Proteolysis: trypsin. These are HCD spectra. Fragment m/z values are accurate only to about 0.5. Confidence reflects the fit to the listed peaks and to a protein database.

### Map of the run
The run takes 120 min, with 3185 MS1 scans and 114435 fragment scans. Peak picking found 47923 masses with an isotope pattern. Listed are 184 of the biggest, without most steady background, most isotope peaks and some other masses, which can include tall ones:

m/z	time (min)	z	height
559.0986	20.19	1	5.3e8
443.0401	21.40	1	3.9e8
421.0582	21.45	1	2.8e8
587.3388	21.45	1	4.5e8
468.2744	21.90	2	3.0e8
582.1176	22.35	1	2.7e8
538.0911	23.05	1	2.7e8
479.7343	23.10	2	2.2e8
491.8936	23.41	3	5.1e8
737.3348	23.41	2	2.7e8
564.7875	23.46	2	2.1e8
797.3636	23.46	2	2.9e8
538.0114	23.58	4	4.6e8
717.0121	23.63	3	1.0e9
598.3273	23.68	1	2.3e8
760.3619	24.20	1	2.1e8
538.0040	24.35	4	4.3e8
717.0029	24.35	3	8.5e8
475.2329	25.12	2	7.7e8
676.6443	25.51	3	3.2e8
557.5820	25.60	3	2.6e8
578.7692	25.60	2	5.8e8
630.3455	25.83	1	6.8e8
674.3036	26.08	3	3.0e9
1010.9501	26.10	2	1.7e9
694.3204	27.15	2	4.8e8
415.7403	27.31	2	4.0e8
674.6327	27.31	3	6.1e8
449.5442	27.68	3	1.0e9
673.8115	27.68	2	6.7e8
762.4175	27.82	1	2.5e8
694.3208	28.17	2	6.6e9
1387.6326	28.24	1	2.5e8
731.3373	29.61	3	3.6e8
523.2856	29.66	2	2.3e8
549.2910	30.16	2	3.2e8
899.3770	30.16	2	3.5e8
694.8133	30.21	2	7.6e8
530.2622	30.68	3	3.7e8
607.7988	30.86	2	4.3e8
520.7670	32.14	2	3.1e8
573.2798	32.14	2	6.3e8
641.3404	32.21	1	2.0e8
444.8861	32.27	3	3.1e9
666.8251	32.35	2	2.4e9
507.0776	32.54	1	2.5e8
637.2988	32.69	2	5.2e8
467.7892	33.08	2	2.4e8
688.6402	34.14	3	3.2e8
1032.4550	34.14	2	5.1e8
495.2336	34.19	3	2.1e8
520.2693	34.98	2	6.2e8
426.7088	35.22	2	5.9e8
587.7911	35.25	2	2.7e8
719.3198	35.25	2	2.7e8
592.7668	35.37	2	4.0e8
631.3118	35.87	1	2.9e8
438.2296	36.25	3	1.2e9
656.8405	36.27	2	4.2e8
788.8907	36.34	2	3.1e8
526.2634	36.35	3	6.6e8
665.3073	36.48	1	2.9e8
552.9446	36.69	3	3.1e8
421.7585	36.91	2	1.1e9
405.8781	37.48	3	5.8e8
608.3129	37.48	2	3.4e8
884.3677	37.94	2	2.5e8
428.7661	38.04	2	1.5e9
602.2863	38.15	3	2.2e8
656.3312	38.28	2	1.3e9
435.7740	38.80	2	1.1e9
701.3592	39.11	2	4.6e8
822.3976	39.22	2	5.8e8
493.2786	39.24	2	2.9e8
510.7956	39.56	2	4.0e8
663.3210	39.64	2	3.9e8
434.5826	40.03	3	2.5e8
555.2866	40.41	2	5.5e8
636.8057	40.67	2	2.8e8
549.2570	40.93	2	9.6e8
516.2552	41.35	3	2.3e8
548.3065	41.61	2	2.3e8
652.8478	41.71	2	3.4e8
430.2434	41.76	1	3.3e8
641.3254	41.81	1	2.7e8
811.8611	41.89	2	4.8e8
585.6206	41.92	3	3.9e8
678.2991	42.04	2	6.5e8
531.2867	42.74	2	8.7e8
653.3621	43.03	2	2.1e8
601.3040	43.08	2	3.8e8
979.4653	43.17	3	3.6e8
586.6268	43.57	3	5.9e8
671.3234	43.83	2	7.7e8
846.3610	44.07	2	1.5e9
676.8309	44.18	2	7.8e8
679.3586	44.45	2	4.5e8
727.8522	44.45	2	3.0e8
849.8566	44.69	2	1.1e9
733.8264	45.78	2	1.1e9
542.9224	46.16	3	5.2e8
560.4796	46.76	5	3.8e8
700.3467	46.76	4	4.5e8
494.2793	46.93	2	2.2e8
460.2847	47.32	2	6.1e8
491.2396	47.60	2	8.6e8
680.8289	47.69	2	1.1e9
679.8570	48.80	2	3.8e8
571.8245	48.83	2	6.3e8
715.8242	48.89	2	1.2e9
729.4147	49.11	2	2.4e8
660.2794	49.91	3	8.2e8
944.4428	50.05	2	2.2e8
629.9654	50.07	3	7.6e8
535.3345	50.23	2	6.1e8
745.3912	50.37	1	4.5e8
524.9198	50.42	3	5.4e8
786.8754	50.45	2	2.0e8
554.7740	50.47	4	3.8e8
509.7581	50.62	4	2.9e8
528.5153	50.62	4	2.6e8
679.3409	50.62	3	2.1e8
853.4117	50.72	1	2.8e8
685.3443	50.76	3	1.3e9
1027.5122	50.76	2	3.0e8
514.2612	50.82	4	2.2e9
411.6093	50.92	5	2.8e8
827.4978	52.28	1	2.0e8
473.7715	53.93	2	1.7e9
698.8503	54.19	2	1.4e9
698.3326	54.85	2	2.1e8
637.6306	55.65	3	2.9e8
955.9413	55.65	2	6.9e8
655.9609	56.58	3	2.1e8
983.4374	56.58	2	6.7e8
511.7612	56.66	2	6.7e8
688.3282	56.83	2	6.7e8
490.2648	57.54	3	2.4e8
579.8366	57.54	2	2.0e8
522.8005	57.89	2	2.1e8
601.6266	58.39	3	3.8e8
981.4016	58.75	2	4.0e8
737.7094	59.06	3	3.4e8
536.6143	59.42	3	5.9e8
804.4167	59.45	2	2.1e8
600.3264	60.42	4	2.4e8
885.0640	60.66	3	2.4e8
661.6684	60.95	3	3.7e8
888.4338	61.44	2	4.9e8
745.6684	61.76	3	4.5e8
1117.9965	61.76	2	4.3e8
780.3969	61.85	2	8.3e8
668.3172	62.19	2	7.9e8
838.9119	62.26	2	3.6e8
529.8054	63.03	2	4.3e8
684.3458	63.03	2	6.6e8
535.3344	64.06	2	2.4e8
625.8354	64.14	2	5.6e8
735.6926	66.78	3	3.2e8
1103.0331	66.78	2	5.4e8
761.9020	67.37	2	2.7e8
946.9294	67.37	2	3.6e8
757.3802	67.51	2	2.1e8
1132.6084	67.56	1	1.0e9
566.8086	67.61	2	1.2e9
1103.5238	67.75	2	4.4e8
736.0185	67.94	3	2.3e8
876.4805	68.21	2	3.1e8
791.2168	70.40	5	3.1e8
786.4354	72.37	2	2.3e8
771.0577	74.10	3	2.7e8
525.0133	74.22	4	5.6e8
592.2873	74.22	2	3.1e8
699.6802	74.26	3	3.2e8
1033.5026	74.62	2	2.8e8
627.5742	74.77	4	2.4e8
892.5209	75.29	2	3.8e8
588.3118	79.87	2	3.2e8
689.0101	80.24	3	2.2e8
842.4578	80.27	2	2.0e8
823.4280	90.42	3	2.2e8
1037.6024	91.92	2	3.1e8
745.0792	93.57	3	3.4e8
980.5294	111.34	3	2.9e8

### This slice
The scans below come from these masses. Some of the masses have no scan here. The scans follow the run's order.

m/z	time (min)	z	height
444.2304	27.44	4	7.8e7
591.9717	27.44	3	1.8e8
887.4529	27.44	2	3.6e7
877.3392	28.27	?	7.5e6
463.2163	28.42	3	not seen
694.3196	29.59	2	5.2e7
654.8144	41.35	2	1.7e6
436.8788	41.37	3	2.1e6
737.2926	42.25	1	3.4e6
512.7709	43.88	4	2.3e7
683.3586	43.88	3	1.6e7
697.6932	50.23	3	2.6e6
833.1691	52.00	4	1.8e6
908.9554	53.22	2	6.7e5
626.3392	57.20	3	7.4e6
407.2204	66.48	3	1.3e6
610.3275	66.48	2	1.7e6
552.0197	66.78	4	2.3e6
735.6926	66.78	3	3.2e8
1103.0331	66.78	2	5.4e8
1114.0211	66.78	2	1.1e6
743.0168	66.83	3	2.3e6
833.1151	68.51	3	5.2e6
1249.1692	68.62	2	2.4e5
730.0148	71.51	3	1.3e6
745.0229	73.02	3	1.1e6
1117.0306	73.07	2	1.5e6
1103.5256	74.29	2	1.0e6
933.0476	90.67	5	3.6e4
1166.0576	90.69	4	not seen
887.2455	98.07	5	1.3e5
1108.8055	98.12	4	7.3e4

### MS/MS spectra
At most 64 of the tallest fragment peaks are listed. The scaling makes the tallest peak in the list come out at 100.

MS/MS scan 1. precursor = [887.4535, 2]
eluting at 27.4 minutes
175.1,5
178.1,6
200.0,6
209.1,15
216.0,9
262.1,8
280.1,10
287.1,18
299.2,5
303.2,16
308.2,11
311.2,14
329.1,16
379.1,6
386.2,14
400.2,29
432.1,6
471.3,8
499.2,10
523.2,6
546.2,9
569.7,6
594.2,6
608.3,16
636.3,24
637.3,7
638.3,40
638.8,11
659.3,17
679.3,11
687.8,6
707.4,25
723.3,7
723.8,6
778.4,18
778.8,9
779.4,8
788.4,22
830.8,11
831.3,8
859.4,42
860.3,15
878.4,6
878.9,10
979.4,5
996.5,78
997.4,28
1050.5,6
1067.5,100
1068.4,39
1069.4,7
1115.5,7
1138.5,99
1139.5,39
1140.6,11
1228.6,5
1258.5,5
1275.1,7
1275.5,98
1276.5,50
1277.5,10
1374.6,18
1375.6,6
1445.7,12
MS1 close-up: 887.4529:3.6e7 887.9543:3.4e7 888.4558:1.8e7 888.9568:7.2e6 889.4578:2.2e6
Peptide call: ISQAVHAAHAEINEAGR
Reliability: 0.99
Peak identities: y_1+ = 175.1; y_3+ = 303.2; y_4+ = 432.1; y_5+ = 546.2; y_6+ = 659.3; y_7+ = 788.4; y_8+ = 859.4; y_9+ = 996.5; y_10+ = 1067.5; y_11+ = 1138.5; y_11++ = 569.7; y_12+ = 1275.5; y_12++ = 638.3; y_13+ = 1374.6; y_13++ = 687.8; y_14+ = 1445.7; y_14++ = 723.3; y_16++ = 830.8; b_3+ = 329.1; b_4+ = 400.2; b_5+ = 499.2; b_6+ = 636.3; b_7+ = 707.4; b_8+ = 778.4; b_11+ = 1115.5; b_12+ = 1228.6; y_9-NH3+ = 979.4; y_10-NH3+ = 1050.5; y_12-NH3+ = 1258.5; b_3-H2O+ = 311.2; a_5+ = 471.3; a_6+ = 608.3; precursor-H2O++ = 878.4; b_6+ isotope = 637.3; y_8+ isotope = 860.3; y_9+ isotope = 997.4; y_10+ isotope = 1068.4; y_11+ isotope = 1139.5; y_12+ isotope = 1276.5; y_13+ isotope = 1375.6

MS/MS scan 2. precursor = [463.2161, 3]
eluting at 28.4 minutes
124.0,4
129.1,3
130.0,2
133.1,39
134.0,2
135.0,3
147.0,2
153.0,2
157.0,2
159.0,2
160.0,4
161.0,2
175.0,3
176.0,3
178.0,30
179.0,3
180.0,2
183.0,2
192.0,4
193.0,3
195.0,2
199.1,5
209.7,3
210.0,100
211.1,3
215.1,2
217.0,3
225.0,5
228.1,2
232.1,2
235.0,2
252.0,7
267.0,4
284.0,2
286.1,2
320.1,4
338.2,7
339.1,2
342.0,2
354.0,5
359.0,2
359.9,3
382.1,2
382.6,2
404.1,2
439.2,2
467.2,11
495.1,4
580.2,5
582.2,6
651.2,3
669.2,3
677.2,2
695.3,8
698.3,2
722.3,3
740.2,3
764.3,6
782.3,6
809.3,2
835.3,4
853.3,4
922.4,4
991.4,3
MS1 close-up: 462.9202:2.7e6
Peptide call: ISHELDSASSEVN
Reliability: 0.99
Peak identities: y_1+ = 133.1; y_2+ = 232.1; b_3+ = 338.2; b_4+ = 467.2; b_5+ = 580.2; b_6+ = 695.3; b_7+ = 782.3; b_8+ = 853.3; y_2-NH3+ = 215.1; b_3-H2O+ = 320.1; b_7-H2O+ = 764.3; b_8-H2O+ = 835.3; b_9-H2O+ = 922.4

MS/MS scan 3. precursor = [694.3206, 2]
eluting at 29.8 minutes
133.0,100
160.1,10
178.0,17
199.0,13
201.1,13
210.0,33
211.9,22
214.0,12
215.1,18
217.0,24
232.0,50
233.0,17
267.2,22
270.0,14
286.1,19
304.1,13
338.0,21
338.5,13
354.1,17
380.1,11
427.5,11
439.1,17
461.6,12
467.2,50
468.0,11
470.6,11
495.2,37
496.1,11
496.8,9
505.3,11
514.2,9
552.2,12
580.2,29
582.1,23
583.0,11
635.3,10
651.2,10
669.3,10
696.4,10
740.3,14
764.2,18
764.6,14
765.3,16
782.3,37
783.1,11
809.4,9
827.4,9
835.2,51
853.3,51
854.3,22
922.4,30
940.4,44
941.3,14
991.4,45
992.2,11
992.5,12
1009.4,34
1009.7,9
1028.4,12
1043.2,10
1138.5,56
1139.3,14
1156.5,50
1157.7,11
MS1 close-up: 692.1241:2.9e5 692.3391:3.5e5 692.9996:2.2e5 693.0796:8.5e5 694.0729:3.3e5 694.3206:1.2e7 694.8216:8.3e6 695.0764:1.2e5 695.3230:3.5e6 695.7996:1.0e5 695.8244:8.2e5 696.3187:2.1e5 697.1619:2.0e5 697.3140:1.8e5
Same neutral mass as scan 2, in a different charge state. Recurring here: scan 2's b_3+, b_4+, b_5+, b_7+, b_8+, y_1+ and y_2+.
Peptide call: ISHELDSASSEVN
Reliability: 0.99
Peak identities: y_1+ = 133.0; y_2+ = 232.0; b_2+ = 201.1; b_3+ = 338.0; b_4+ = 467.2; b_5+ = 580.2; b_7+ = 782.3; b_8+ = 853.3; b_9+ = 940.4; b_11+ = 1156.5; y_2-H2O+ = 214.0; y_2-NH3+ = 215.1; b_7-H2O+ = 764.2; b_8-H2O+ = 835.2; b_9-H2O+ = 922.4; b_10-H2O+ = 1009.4; b_11-H2O+ = 1138.5; a_5+ = 552.2; b_4+ isotope = 468.0; b_7+ isotope = 783.1; b_8+ isotope = 854.3; b_9+ isotope = 941.3; b_11-H2O+ isotope = 1139.3

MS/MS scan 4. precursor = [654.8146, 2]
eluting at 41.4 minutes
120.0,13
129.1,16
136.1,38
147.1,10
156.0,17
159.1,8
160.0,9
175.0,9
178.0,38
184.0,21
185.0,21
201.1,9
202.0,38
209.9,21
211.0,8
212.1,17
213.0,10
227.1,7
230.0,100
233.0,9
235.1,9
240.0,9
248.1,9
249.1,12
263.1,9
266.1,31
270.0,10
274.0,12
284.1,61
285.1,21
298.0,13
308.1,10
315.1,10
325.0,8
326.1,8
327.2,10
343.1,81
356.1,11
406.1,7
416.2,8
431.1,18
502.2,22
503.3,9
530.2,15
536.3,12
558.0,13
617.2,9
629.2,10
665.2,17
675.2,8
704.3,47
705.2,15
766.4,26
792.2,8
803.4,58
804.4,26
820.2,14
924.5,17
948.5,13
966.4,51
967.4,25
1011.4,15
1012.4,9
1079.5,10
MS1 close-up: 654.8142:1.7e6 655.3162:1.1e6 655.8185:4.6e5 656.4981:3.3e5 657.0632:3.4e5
Peptide call: NDLYVSDAFHK
Reliability: 0.99
Peak identities: y_1+ = 147.1; y_2+ = 284.1; y_3+ = 431.1; y_4+ = 502.2; y_5+ = 617.2; y_6+ = 704.3; y_7+ = 803.4; y_8+ = 966.4; y_9+ = 1079.5; b_2+ = 230.0; b_3+ = 343.1; y_1-H2O+ = 129.1; y_2-H2O+ = 266.1; b_2-H2O+ = 212.1; b_3-NH3+ = 326.1; b_6-NH3+ = 675.2; a_2+ = 202.0; a_3+ = 315.1; imm(F) = 120.0; imm(Y) = 136.1; y_4+ isotope = 503.3; y_6+ isotope = 705.2; y_7+ isotope = 804.4; y_8+ isotope = 967.4

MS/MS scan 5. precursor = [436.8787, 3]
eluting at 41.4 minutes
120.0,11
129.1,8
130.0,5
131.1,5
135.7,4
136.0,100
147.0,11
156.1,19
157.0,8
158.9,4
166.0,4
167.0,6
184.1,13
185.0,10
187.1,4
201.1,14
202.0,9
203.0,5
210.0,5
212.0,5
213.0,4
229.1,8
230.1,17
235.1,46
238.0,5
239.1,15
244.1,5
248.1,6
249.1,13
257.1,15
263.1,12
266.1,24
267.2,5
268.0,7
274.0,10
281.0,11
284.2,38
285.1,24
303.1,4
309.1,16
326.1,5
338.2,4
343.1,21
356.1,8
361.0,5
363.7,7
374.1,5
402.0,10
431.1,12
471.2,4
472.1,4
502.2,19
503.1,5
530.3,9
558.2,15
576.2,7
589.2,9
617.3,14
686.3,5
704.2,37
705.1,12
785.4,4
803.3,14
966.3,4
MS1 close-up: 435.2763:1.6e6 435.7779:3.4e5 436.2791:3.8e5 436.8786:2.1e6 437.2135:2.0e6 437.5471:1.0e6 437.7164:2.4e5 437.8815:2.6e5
The same neutral mass as scan 4, at another charge and at about the same time. The peaks in common include that scan's y_1+, y_2+, y_3+, y_4+, y_5+, y_6+, y_7+ and y_8+.
Peptide call: NDLYVSDAFHK
Reliability: 0.99
Peak identities: y_1+ = 147.0; y_2+ = 284.2; y_3+ = 431.1; y_4+ = 502.2; y_5+ = 617.3; y_5++ = 309.1; y_6+ = 704.2; y_7+ = 803.3; y_7++ = 402.0; y_8+ = 966.3; b_2+ = 230.1; b_3+ = 343.1; b_5++ = 303.1; y_1-H2O+ = 129.1; y_2-H2O+ = 266.1; y_6-H2O+ = 686.3; b_2-H2O+ = 212.0; b_3-NH3+ = 326.1; imm(F) = 120.0; imm(Y) = 136.0; y_4+ isotope = 503.1; y_6+ isotope = 705.1

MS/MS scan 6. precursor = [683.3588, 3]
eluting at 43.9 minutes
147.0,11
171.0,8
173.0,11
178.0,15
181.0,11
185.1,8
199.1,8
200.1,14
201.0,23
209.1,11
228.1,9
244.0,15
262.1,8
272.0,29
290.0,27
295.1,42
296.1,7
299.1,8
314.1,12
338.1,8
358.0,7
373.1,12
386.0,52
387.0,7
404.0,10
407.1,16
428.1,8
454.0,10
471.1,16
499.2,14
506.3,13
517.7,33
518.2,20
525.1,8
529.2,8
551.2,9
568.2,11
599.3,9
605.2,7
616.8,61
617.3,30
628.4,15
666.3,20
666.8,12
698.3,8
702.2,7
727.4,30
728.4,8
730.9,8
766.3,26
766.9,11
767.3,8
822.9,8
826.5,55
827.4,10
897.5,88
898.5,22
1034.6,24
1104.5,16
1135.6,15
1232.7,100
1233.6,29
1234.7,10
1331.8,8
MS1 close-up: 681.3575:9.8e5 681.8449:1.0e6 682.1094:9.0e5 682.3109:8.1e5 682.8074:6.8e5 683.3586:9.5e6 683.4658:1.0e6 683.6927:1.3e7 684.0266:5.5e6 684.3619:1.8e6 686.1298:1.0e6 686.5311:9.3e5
Peptide call: EC(+57.02)NLAEVPTHAVVVRPEK
Reliability: 0.99
Peak identities: y_1+ = 147.0; y_3+ = 373.1; y_4+ = 529.2; y_5+ = 628.4; y_6+ = 727.4; y_7+ = 826.5; y_8+ = 897.5; y_9+ = 1034.6; y_9++ = 517.7; y_10+ = 1135.6; y_10++ = 568.2; y_11+ = 1232.7; y_11++ = 616.8; y_12+ = 1331.8; y_12++ = 666.3; y_13++ = 730.9; y_14++ = 766.3; y_15++ = 822.9; b_2+ = 290.0; b_3+ = 404.0; b_5++ = 295.1; b_2-H2O+ = 272.0; b_3-H2O+ = 386.0; a_2+ = 262.1; y_6+ isotope = 728.4; y_7+ isotope = 827.4; y_8+ isotope = 898.5; y_11+ isotope = 1233.6

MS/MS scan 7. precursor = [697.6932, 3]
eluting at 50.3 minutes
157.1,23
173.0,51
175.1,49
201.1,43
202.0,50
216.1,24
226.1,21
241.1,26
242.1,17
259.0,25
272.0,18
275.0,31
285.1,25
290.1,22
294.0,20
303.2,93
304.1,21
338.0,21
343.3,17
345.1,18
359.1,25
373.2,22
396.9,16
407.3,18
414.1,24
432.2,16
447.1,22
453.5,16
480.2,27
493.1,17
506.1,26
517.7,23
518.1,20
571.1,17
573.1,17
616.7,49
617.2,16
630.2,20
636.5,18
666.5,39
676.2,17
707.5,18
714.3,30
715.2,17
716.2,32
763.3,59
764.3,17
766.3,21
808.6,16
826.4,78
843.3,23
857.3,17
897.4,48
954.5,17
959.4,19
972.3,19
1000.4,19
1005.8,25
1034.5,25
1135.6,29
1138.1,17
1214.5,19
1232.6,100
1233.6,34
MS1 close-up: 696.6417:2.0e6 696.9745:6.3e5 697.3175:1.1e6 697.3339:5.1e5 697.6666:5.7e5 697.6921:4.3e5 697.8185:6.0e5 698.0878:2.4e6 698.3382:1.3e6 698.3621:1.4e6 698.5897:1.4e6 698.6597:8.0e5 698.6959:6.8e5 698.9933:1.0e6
Relative to scan 6, this peptide measures about 43.00 Da heavier. The peaks in common include scan 6's y_8+, y_9+, y_9++, y_10+, y_11+, y_11++, y_12++ and y_14++. Shifted by that mass: scan 6's b_3+ to 447.1.
Peptide call: (+43.01)-EC(+57.02)NLAEVPTHAVVVRPEK
Reliability: 0.75
Peak identities: y_3+ = 373.2; y_7+ = 826.4; y_8+ = 897.4; y_9+ = 1034.5; y_9++ = 517.7; y_10+ = 1135.6; y_11+ = 1232.6; y_11++ = 616.7; y_12++ = 666.5; y_14++ = 766.3; b_1+ = 173.0; b_3+ = 447.1; y_11+ isotope = 1233.6

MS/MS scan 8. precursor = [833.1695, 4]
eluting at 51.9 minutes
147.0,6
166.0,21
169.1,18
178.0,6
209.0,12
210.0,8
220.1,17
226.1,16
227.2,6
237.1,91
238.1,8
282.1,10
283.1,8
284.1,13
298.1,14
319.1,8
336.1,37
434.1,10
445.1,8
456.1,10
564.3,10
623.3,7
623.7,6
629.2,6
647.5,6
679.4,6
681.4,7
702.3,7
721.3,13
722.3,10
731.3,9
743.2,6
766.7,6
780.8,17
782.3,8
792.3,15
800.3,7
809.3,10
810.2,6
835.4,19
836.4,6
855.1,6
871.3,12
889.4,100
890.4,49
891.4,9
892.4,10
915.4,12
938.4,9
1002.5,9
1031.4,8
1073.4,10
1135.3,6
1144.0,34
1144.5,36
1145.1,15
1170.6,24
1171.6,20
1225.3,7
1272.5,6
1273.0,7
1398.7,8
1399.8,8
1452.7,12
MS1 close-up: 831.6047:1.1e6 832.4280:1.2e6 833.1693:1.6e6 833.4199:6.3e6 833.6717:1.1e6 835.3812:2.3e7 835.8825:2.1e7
Peptide call: VHVSEEGAEPEAM(+57.02)LEVLGPKPALPAGTEDTAK
Reliability: 0.55
Also possible: VHVSEEGAEPE(+57.02)AMLEVLGPKPALPAGTEDTAK [0.05]; VHVSEEGAEPEAMLE(+57.02)VLGPKPALPAGTEDTAK [0.05]
Peak identities (best match): y_1+ = 147.0; y_3+ = 319.1; y_4+ = 434.1; y_5++ = 282.1; y_7+ = 721.3; y_8+ = 792.3; y_9+ = 889.4; y_9++ = 445.1; y_10+ = 1002.5; y_11+ = 1073.4; y_12+ = 1170.6; y_15+ = 1452.7; b_2+ = 237.1; b_3+ = 336.1; b_3++ = 169.1; b_6+ = 681.4; b_8+ = 809.3; b_9+ = 938.4; y_9-H2O+ = 871.3; b_2-NH3+ = 220.1; a_2+ = 209.0; b_8+ isotope = 810.2; y_9+ isotope = 890.4; y_12+ isotope = 1171.6

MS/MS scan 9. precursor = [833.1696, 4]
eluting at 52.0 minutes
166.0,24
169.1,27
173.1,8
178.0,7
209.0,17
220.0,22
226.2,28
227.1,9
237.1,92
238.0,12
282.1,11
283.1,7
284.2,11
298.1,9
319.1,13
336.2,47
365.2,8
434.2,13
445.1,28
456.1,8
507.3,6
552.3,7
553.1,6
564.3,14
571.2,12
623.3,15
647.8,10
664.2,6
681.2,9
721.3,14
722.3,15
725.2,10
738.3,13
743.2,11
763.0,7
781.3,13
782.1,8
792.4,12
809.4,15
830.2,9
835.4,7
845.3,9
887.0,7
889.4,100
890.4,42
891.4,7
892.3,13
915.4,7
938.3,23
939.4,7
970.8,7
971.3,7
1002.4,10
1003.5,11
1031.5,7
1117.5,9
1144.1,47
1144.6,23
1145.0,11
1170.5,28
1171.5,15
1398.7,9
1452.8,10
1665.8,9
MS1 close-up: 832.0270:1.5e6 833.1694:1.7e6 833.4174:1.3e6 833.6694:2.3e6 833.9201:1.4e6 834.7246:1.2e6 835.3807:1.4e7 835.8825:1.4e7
Peptide call: VHVSEEGAEPEAM(+57.02)LEVLGPKPALPAGTEDTAK
Reliability: 0.55
Also possible: VHVSEEGAEPE(+57.02)AMLEVLGPKPALPAGTEDTAK [0.10]; VHVSEEGAEPEAMLE(+57.02)VLGPKPALPAGTEDTAK [0.05]
Peak identities (best match): y_3+ = 319.1; y_4+ = 434.2; y_5++ = 282.1; y_6+ = 664.2; y_7+ = 721.3; y_8+ = 792.4; y_9+ = 889.4; y_9++ = 445.1; y_10+ = 1002.4; y_12+ = 1170.5; y_15+ = 1452.8; b_2+ = 237.1; b_3+ = 336.2; b_3++ = 169.1; b_5+ = 552.3; b_6+ = 681.2; b_7+ = 738.3; b_8+ = 809.4; b_9+ = 938.3; b_15+ = 1665.8; a_2+ = 209.0; y_9+ isotope = 890.4; y_12+ isotope = 1171.5

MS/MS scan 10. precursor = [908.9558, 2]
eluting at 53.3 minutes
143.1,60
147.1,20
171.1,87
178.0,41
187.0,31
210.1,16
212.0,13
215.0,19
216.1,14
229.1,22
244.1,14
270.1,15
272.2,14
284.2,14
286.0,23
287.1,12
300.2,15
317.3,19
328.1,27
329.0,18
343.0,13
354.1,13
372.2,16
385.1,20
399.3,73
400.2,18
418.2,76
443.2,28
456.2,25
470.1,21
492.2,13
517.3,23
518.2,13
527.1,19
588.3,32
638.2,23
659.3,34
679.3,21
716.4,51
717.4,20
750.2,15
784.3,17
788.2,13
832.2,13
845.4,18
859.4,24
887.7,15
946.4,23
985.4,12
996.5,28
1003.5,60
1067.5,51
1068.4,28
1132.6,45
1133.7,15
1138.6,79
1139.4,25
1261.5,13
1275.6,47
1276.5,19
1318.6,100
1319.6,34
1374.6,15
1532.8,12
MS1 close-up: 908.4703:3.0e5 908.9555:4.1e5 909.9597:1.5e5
Against scan 1, the neutral mass is about 43.00 Da heavier. Recurring here: scan 1's y_6+, y_8+, y_9+, y_10+, y_11+, y_12+ and y_13+. Shifted by that mass: that scan's b_3+ to 372.2, b_4+ to 443.2, b_6+ to 679.3.
Peptide call: (+43.01)-ISQAVHAAHAEINEAGR
Reliability: 0.50
Peak identities: y_6+ = 659.3; y_8+ = 859.4; y_9+ = 996.5; y_10+ = 1067.5; y_11+ = 1138.6; y_12+ = 1275.6; y_13+ = 1374.6; b_2+ = 244.1; b_3+ = 372.2; b_4+ = 443.2; b_6+ = 679.3; y_2-NH3+ = 215.0; b_3-H2O+ = 354.1; y_10+ isotope = 1068.4; y_11+ isotope = 1139.4; y_12+ isotope = 1276.5

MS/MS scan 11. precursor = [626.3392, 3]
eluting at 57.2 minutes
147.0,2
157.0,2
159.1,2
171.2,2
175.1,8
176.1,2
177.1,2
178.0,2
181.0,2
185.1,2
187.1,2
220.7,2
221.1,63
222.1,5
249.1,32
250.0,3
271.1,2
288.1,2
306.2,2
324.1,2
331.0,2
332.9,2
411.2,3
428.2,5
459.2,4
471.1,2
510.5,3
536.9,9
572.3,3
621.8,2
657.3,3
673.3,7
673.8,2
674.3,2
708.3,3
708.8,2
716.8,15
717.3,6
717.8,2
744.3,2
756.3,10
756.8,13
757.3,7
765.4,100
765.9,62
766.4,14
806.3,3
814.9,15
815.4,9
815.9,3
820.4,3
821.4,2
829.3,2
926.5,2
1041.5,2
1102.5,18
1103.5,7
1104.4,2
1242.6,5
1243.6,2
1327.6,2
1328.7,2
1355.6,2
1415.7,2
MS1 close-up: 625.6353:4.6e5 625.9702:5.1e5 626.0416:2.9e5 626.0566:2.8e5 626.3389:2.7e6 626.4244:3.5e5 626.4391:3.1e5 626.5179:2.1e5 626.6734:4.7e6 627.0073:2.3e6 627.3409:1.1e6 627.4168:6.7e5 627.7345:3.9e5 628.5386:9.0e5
Peptide call: TFVPSSRPGQFTLGNIR
Reliability: 0.99
Peak identities: y_1+ = 175.1; y_2+ = 288.1; y_4+ = 459.2; y_5+ = 572.3; y_7+ = 820.4; y_10+ = 1102.5; y_13++ = 716.8; y_14++ = 765.4; y_15++ = 814.9; b_2+ = 249.1; y_1-H2O+ = 157.0; y_2-NH3+ = 271.1; y_12-H2O+ = 1327.6; y_12-NH3+ = 1328.7; y_13-NH3+ = 1415.7; y_14-H2O++ = 756.3; a_2+ = 221.1; y_7+ isotope = 821.4; y_10+ isotope = 1103.5

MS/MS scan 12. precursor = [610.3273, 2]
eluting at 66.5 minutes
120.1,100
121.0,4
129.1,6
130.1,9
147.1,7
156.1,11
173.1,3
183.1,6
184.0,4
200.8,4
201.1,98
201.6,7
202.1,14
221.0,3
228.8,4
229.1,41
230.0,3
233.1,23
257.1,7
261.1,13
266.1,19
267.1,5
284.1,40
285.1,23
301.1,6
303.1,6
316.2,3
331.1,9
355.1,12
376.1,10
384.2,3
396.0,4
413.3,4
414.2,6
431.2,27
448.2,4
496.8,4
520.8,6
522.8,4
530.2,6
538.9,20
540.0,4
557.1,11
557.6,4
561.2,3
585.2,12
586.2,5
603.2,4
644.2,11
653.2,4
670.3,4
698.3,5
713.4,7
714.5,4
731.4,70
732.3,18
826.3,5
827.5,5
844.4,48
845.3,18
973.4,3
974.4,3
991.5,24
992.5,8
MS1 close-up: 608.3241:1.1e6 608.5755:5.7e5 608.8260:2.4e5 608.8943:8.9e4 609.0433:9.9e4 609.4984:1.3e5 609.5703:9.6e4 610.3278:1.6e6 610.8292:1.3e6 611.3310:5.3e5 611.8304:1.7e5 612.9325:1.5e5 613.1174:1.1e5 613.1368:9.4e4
Peptide call: DLFLSNVFHK
Reliability: 0.99
Peak identities: y_1+ = 147.1; y_2+ = 284.1; y_3+ = 431.2; y_4+ = 530.2; y_5+ = 644.2; y_6+ = 731.4; y_7+ = 844.4; y_8+ = 991.5; b_2+ = 229.1; b_3+ = 376.1; y_1-H2O+ = 129.1; y_1-NH3+ = 130.1; y_2-H2O+ = 266.1; y_3-H2O+ = 413.3; y_6-H2O+ = 713.4; y_7-NH3+ = 827.5; y_8-NH3+ = 974.4; a_2+ = 201.1; imm(F) = 120.1; y_6-H2O+ isotope = 714.5; y_6+ isotope = 732.3; y_7+ isotope = 845.3; y_8+ isotope = 992.5

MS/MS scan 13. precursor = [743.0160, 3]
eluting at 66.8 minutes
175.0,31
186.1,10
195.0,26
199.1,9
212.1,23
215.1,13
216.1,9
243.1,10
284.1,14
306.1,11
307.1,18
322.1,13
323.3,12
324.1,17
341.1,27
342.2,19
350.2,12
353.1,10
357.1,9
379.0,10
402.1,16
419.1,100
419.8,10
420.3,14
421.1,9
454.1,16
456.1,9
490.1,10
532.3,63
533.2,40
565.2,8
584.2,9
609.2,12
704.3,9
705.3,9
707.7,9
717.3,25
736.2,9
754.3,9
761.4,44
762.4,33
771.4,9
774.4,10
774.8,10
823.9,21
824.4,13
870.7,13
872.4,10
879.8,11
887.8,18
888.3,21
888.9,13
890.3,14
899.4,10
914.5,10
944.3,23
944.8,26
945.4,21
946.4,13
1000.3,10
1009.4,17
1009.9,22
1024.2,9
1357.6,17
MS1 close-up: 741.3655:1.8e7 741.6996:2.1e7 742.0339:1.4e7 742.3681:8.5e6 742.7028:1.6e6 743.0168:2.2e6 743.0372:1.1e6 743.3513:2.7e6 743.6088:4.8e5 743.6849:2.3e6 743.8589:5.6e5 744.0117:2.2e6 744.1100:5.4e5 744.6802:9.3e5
Peptide call: NPELQVDFGTGTGQGGDIPFR with a sodium ion in place of a proton (+21.982 Da); the site is not settled
Reliability: 0.90
Peak identities: y_1+ = 175.0; y_2+ = 322.1; y_3+ = 419.1; y_4+ = 532.3; y_6+ = 704.3; y_7+ = 761.4; y_9+ = 946.4; y_16++ = 823.9; b_2+ = 212.1; b_3+ = 341.1; b_4+ = 454.1; y_3-NH3+ = 402.1; y_8-NH3+ = 872.4; b_2-NH3+ = 195.0; b_5-NH3+ = 565.2; y_5++ or b_3-NH3+ = 324.1; y_18++ or b_19-H2O++ = 944.3

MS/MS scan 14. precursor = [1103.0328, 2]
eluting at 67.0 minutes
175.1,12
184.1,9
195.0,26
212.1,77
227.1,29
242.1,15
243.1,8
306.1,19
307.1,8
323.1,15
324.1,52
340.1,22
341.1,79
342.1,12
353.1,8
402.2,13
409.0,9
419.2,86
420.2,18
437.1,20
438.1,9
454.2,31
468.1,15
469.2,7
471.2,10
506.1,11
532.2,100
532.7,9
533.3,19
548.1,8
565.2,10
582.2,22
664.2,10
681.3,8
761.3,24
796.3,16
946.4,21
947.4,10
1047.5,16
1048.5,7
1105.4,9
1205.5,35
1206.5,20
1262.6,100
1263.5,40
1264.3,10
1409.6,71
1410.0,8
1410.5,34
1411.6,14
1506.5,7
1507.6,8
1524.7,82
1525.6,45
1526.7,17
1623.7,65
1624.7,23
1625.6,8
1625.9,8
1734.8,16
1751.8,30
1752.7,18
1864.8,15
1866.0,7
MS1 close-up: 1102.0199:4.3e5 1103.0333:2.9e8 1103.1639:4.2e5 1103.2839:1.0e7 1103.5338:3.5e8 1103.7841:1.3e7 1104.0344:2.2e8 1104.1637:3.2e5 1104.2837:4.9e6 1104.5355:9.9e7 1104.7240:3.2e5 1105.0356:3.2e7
Relative to scan 13, this peptide measures about 21.98 Da lighter. The peaks in common include scan 13's b_2+, b_3+, b_4+, y_1+, y_3+, y_4+, y_7+ and y_9+.
Peptide call: NPELQVDFGTGTGQGGDIPFR
Reliability: 0.99
Peak identities: y_1+ = 175.1; y_3+ = 419.2; y_4+ = 532.2; y_7+ = 761.3; y_9+ = 946.4; y_10+ = 1047.5; y_12+ = 1205.5; y_13+ = 1262.6; y_14+ = 1409.6; y_15+ = 1524.7; y_16+ = 1623.7; y_17+ = 1751.8; y_18+ = 1864.8; b_2+ = 212.1; b_3+ = 341.1; b_4+ = 454.2; b_5+ = 582.2; b_6+ = 681.3; b_7+ = 796.3; y_3-NH3+ = 402.2; y_15-H2O+ = 1506.5; y_15-NH3+ = 1507.6; y_17-NH3+ = 1734.8; b_2-NH3+ = 195.0; b_3-H2O+ = 323.1; b_3-NH3+ = 324.1; b_4-NH3+ = 437.1; b_5-NH3+ = 565.2; b_6-NH3+ = 664.2; a_2+ = 184.1; y_3+ isotope = 420.2; y_9+ isotope = 947.4; y_10+ isotope = 1048.5; y_12+ isotope = 1206.5; y_13+ isotope = 1263.5; y_15+ isotope = 1525.6; y_16+ isotope = 1624.7; y_17+ isotope = 1752.7

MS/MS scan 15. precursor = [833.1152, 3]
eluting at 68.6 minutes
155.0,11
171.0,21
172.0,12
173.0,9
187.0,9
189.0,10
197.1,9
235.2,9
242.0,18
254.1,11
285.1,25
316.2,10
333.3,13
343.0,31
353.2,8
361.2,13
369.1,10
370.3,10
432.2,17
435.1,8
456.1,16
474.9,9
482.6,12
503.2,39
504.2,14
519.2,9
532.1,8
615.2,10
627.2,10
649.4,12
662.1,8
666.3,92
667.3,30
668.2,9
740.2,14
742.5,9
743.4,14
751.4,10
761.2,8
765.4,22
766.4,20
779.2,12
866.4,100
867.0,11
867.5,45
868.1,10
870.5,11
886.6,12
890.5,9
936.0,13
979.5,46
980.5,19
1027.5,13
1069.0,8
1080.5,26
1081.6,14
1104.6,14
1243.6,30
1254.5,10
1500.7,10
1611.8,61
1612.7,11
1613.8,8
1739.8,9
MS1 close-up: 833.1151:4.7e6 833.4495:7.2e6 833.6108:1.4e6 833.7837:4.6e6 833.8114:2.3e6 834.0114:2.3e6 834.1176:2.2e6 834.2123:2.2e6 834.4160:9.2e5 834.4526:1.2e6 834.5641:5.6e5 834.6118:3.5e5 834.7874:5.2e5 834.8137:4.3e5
Peptide call: STATINGLKPGVDYTITVYAVTGR
Reliability: 0.99
Peak identities: y_4+ = 432.2; y_5+ = 503.2; y_6+ = 666.3; y_7+ = 765.4; y_8+ = 866.4; y_9+ = 979.5; y_10+ = 1080.5; y_11+ = 1243.6; y_15+ = 1611.8; y_16+ = 1739.8; y_16++ = 870.5; y_20++ = 1069.0; b_2+ = 189.0; b_4+ = 361.2; b_13+ = 1254.5; b_17++ = 867.0; b_2-H2O+ = 171.0; b_3-H2O+ = 242.0; b_4-H2O+ = 343.0; b_7-H2O+ = 627.2; b_15-H2O+ = 1500.7; y_5+ isotope = 504.2; y_6+ isotope = 667.3; y_9+ isotope = 980.5; y_10+ isotope = 1081.6; y_15+ isotope = 1612.7

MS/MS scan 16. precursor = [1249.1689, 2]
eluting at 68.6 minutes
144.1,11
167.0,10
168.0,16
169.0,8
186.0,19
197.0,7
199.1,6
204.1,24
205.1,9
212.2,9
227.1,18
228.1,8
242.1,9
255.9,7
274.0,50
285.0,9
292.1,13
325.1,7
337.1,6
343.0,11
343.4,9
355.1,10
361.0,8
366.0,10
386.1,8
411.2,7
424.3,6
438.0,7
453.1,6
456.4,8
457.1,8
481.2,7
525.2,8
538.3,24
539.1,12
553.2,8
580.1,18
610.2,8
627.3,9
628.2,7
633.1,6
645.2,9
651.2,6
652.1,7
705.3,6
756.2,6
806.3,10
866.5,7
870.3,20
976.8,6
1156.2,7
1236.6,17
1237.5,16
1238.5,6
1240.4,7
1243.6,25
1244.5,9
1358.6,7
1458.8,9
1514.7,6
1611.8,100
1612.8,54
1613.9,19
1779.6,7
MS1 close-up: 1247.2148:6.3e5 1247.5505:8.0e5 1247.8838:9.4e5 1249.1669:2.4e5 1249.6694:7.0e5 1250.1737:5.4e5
Same neutral mass as scan 15, in a different charge state and at about the same time. Recurring here: scan 15's b_4+, y_8+, y_11+, y_15+ and y_16++.
Peptide call: STATINGLKPGVDYTITVYAVTGR
Reliability: 0.90
Peak identities: y_8+ = 866.5; y_11+ = 1243.6; y_12+ = 1358.6; y_14+ = 1514.7; y_15+ = 1611.8; y_15++ = 806.3; y_16++ = 870.3; b_4+ = 361.0; b_7+ = 645.2; b_3-H2O+ = 242.1; b_4-H2O+ = 343.0; b_5-H2O+ = 456.4; b_7-H2O+ = 627.3; b_13-H2O+ = 1236.6; b_13-H2O+ isotope = 1237.5; y_11+ isotope = 1244.5; y_15+ isotope = 1612.8

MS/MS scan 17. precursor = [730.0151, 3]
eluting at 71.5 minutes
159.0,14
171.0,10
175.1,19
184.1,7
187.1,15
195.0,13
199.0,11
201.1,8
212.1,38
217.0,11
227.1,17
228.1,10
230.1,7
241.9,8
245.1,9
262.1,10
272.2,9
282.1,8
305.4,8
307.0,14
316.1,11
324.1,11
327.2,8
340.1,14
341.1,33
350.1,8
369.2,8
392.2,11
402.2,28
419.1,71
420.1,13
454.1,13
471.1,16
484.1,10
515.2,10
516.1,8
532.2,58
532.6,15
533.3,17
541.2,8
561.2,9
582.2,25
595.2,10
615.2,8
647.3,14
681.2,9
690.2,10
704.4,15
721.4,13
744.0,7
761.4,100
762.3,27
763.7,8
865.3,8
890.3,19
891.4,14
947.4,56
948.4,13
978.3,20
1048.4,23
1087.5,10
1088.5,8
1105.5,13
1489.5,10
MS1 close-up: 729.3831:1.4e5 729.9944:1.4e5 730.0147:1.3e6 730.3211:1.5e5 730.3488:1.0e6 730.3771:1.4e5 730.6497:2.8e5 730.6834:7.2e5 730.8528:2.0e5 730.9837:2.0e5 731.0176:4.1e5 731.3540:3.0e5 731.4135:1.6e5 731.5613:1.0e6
Compared with scan 14, the neutral mass is about 17.03 Da lighter. Shared peaks include that scan's b_3+, b_4+, b_5+, b_6+, y_1+, y_3+, y_4+ and y_7+.
Peptide call: NPELQVDFGTGTGQ(-17.03)GGDIPFR
Reliability: 0.65
Peak identities: y_1+ = 175.1; y_3+ = 419.1; y_4+ = 532.2; y_5+ = 647.3; y_6+ = 704.4; y_7+ = 761.4; y_11+ = 1087.5; y_12++ = 595.2; b_2+ = 212.1; b_3+ = 341.1; b_4+ = 454.1; b_5+ = 582.2; b_6+ = 681.2; y_3-NH3+ = 402.2; y_4-NH3+ = 515.2; b_2-NH3+ = 195.0; a_2+ = 184.1; b_3-NH3+ or y_5++ = 324.1; y_3+ isotope = 420.1; y_7+ isotope = 762.3; y_11+ isotope = 1088.5

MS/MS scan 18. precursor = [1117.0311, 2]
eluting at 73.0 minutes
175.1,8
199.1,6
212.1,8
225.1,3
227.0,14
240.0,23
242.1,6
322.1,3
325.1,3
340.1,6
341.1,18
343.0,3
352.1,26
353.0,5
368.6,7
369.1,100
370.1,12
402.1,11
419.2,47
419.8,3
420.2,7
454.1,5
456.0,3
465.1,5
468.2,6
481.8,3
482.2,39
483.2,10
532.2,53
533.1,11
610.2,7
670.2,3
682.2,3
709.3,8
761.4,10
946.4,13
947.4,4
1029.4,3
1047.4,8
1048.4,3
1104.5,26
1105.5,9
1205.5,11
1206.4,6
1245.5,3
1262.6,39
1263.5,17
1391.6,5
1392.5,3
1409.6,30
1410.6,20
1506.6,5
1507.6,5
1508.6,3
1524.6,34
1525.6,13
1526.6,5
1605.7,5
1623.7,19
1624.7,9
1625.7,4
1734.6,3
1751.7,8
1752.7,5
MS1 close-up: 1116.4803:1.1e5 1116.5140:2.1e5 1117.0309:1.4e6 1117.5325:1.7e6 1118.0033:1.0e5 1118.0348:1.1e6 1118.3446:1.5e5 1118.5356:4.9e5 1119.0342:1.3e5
Compared with scan 14, this peptide measures about 28.00 Da heavier. Shared peaks include that scan's y_9+, y_10+, y_12+, y_13+, y_14+, y_15+, y_16+ and y_17+. Moved by the same mass: scan 14's b_2+ to 240.0, b_3+ to 369.1, b_4+ to 482.2, b_5+ to 610.2, b_6+ to 709.3.
Peptide call: (+27.99)-NPELQVDFGTGTGQGGDIPFR
Reliability: 0.85
Peak identities: y_1+ = 175.1; y_2+ = 322.1; y_3+ = 419.2; y_4+ = 532.2; y_7+ = 761.4; y_9+ = 946.4; y_10+ = 1047.4; y_11+ = 1104.5; y_12+ = 1205.5; y_13+ = 1262.6; y_14+ = 1409.6; y_15+ = 1524.6; y_16+ = 1623.7; y_17+ = 1751.7; b_2+ = 240.0; b_3+ = 369.1; b_4+ = 482.2; b_5+ = 610.2; b_6+ = 709.3; y_3-NH3+ = 402.1; y_10-H2O+ = 1029.4; y_13-NH3+ = 1245.5; y_14-H2O+ = 1391.6; y_15-H2O+ = 1506.6; y_16-H2O+ = 1605.7; b_3-NH3+ = 352.1; b_4-NH3+ = 465.1; a_2+ = 212.1; a_3+ = 341.1; a_4+ = 454.1; b_3-NH3+ isotope = 353.0; b_3+ isotope = 370.1; b_4+ isotope = 483.2; y_4+ isotope = 533.1; y_9+ isotope = 947.4; y_10+ isotope = 1048.4; y_11+ isotope = 1105.5; y_12+ isotope = 1206.4; y_13+ isotope = 1263.5; y_14-H2O+ isotope = 1392.5; y_14+ isotope = 1410.6; y_15+ isotope = 1525.6; y_16+ isotope = 1624.7; y_17+ isotope = 1752.7

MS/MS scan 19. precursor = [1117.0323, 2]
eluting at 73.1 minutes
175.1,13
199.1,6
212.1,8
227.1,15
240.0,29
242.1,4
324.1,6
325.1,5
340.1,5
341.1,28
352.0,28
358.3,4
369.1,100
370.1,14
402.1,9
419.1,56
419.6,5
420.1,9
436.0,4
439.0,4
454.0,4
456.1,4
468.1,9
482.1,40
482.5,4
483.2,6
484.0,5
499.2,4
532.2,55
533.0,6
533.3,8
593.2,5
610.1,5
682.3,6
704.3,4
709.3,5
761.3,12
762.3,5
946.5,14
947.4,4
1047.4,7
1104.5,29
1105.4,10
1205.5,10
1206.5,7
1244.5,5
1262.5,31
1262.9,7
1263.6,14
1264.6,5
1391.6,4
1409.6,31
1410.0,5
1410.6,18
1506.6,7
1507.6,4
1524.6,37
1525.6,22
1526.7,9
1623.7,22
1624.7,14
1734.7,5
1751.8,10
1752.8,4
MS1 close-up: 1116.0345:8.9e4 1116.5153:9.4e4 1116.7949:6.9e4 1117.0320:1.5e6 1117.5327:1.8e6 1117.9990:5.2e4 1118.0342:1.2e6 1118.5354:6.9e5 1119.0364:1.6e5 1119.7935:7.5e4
The same precursor as scan 18 and at about the same time. The peaks in common include that scan's y_10+, y_11+, y_12+, y_13+, y_14+, y_15+, y_16+ and y_17+.
Peptide call: (+27.99)-NPELQVDFGTGTGQGGDIPFR
Reliability: 0.90
Peak identities: y_1+ = 175.1; y_3+ = 419.1; y_4+ = 532.2; y_6+ = 704.3; y_7+ = 761.3; y_9+ = 946.5; y_10+ = 1047.4; y_11+ = 1104.5; y_12+ = 1205.5; y_13+ = 1262.5; y_14+ = 1409.6; y_15+ = 1524.6; y_16+ = 1623.7; y_17+ = 1751.8; b_2+ = 240.0; b_3+ = 369.1; b_4+ = 482.1; b_5+ = 610.1; b_6+ = 709.3; y_3-NH3+ = 402.1; y_13-H2O+ = 1244.5; y_14-H2O+ = 1391.6; y_15-H2O+ = 1506.6; y_17-NH3+ = 1734.7; b_3-NH3+ = 352.0; b_5-NH3+ = 593.2; a_2+ = 212.1; a_3+ = 341.1; a_4+ = 454.0; b_3+ isotope = 370.1; y_7+ isotope = 762.3; y_9+ isotope = 947.4; y_11+ isotope = 1105.4; y_12+ isotope = 1206.5; y_15+ isotope = 1525.6; y_16+ isotope = 1624.7; y_17+ isotope = 1752.8

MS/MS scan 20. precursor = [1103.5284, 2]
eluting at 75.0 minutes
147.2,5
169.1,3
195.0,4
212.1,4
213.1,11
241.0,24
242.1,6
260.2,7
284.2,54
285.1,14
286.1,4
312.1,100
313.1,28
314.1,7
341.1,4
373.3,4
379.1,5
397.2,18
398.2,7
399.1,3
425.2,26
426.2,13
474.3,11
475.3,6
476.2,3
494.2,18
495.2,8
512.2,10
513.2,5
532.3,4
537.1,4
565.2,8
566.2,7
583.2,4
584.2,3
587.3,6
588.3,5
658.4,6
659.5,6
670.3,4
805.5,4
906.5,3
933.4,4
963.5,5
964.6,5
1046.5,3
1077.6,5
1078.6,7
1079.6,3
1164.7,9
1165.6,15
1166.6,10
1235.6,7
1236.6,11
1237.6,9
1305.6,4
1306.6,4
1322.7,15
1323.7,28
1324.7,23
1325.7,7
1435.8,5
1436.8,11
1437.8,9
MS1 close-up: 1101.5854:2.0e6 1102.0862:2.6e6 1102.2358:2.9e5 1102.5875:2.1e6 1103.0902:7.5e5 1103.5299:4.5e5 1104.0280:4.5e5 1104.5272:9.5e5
Peptide call: no peptide assigned

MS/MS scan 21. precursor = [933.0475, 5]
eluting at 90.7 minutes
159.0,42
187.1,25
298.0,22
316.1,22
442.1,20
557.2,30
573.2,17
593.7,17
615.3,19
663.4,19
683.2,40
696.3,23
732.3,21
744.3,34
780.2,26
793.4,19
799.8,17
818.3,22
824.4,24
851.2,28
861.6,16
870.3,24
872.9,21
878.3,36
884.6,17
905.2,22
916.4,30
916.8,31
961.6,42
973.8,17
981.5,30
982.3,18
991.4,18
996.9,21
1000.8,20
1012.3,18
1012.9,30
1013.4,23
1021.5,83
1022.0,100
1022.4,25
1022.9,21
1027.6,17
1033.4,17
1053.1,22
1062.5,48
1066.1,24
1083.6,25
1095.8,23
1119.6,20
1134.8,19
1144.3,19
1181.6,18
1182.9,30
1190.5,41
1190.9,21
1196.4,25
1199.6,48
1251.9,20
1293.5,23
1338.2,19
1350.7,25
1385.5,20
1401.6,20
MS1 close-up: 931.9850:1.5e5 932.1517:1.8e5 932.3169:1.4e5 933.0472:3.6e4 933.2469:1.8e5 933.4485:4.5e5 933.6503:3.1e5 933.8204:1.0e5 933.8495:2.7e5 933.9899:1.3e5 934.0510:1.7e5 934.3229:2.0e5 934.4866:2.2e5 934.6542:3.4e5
Peptide call: GLWEEVAPTLPDSHFDGILYDTYPLSEETWHTHQFNFIR
Reliability: 0.90
Peak identities: y_5+ = 696.3; y_6+ = 824.4; y_7+ = 961.6; y_8+ = 1062.5; y_9+ = 1199.6; y_10+ = 1385.5; y_13++ = 872.9; y_14++ = 916.8; y_16++ = 1021.5; b_5+ = 615.3; y_9-H2O+ = 1181.6; imm(W) = 159.0

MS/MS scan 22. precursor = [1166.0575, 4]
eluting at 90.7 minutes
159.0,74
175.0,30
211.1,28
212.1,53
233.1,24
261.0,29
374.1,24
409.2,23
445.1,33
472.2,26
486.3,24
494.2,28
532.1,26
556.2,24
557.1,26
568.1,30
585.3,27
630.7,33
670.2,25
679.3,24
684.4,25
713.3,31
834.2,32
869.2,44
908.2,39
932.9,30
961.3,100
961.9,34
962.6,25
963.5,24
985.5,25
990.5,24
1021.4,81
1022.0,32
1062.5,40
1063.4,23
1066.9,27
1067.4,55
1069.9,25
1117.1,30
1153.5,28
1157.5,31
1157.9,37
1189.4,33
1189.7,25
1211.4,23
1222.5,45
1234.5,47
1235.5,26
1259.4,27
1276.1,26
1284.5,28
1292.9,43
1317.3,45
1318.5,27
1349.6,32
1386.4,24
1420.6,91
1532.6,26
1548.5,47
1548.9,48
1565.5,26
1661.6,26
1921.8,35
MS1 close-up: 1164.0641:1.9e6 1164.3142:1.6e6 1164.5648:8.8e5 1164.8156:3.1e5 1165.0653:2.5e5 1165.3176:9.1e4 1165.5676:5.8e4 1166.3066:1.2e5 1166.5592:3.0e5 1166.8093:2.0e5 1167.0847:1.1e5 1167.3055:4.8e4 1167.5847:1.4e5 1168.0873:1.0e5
The same neutral mass as scan 21, in a different charge state and at about the same time. Recurring here: that scan's y_7+, y_8+ and y_16++.
Peptide call: GLWEEVAPTLPDSHFDGILYDTYPLSEETWHTHQFNFIR
Reliability: 0.90
Peak identities: y_1+ = 175.0; y_7+ = 961.3; y_8+ = 1062.5; y_16++ = 1021.4; y_18++ = 1153.5; y_19++ = 1211.4; y_20++ = 1292.9; y_21++ = 1349.6; y_25++ = 1565.5; y_29+++ = 1189.4; b_4+ = 486.3; b_14+ = 1532.6; b_32+++ = 1234.5; y_5-NH3+ = 679.3; b_15-H2O+ = 1661.6; y_8++ or y_4-NH3+ = 532.1; imm(W) = 159.0; y_8+ isotope = 1063.4

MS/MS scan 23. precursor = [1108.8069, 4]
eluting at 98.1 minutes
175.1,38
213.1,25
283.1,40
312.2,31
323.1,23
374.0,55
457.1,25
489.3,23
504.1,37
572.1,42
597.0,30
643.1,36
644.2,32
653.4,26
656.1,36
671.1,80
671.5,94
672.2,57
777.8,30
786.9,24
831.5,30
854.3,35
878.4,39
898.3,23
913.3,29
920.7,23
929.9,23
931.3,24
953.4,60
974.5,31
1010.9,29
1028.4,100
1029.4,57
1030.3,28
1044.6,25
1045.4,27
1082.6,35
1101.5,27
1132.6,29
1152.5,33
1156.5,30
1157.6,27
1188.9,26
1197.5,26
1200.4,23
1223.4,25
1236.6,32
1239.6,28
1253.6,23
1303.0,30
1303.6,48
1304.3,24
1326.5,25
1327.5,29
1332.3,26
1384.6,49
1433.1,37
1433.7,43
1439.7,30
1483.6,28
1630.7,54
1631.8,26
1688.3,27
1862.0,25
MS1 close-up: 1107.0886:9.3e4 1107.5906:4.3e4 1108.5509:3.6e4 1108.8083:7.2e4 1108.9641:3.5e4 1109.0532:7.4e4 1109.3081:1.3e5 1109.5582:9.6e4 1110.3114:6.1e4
Peptide call: HTDAFVPGQPFELQFLVLENEYQVFVNNKPIC(+57.02)QFAHR
Reliability: 0.99
Peak identities: y_1+ = 175.1; y_2+ = 312.2; y_7+ = 931.3; y_8+ = 1028.4; y_9+ = 1156.5; y_11+ = 1384.6; y_12+ = 1483.6; y_13+ = 1630.7; y_15++ = 929.9; y_16++ = 1010.9; y_18++ = 1132.6; y_20++ = 1253.6; y_21++ = 1303.6; y_23++ = 1433.7; b_4++ = 213.1; b_5+ = 572.1; b_6+ = 671.5; b_9+ = 953.4; b_12+ = 1326.5; b_13+ = 1439.7; y_7-H2O+ = 913.3; y_8+ isotope = 1029.4; y_9+ isotope = 1157.6; y_13+ isotope = 1631.8

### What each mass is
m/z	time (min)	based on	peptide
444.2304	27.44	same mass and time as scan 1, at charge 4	ISQAVHAAHAEINEAGR
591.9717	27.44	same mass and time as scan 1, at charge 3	ISQAVHAAHAEINEAGR
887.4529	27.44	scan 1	ISQAVHAAHAEINEAGR
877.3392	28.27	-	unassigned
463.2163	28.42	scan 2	ISHELDSASSEVN
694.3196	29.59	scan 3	ISHELDSASSEVN
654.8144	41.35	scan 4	NDLYVSDAFHK
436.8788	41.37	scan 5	NDLYVSDAFHK
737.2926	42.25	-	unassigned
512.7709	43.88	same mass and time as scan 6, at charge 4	EC(+57.02)NLAEVPTHAVVVRPEK
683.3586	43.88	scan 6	EC(+57.02)NLAEVPTHAVVVRPEK
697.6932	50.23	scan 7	(+43.01)-EC(+57.02)NLAEVPTHAVVVRPEK (uncertain)
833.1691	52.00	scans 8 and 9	VHVSEEGAEPEAM(+57.02)LEVLGPKPALPAGTEDTAK (uncertain)
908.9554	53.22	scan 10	(+43.01)-ISQAVHAAHAEINEAGR (uncertain)
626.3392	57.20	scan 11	TFVPSSRPGQFTLGNIR
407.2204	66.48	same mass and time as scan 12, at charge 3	DLFLSNVFHK
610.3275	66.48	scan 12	DLFLSNVFHK
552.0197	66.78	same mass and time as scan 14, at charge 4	NPELQVDFGTGTGQGGDIPFR
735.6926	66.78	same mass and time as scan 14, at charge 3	NPELQVDFGTGTGQGGDIPFR
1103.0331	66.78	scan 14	NPELQVDFGTGTGQGGDIPFR
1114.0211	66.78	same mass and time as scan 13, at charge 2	NPELQVDFGTGTGQGGDIPFR + a sodium ion in place of a proton (+21.982 Da) (site open)
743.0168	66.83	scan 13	NPELQVDFGTGTGQGGDIPFR and a sodium ion in place of a proton (+21.982 Da), position not fixed by the fragments
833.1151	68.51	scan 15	STATINGLKPGVDYTITVYAVTGR
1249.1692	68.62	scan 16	STATINGLKPGVDYTITVYAVTGR
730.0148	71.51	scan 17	NPELQVDFGTGTGQ(-17.03)GGDIPFR (uncertain)
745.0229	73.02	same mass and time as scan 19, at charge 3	(+27.99)-NPELQVDFGTGTGQGGDIPFR
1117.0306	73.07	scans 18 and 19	(+27.99)-NPELQVDFGTGTGQGGDIPFR
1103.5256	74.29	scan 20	unassigned
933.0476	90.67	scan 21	GLWEEVAPTLPDSHFDGILYDTYPLSEETWHTHQFNFIR
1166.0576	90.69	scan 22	GLWEEVAPTLPDSHFDGILYDTYPLSEETWHTHQFNFIR
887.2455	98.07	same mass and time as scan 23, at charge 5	HTDAFVPGQPFELQFLVLENEYQVFVNNKPIC(+57.02)QFAHR
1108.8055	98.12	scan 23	HTDAFVPGQPFELQFLVLENEYQVFVNNKPIC(+57.02)QFAHR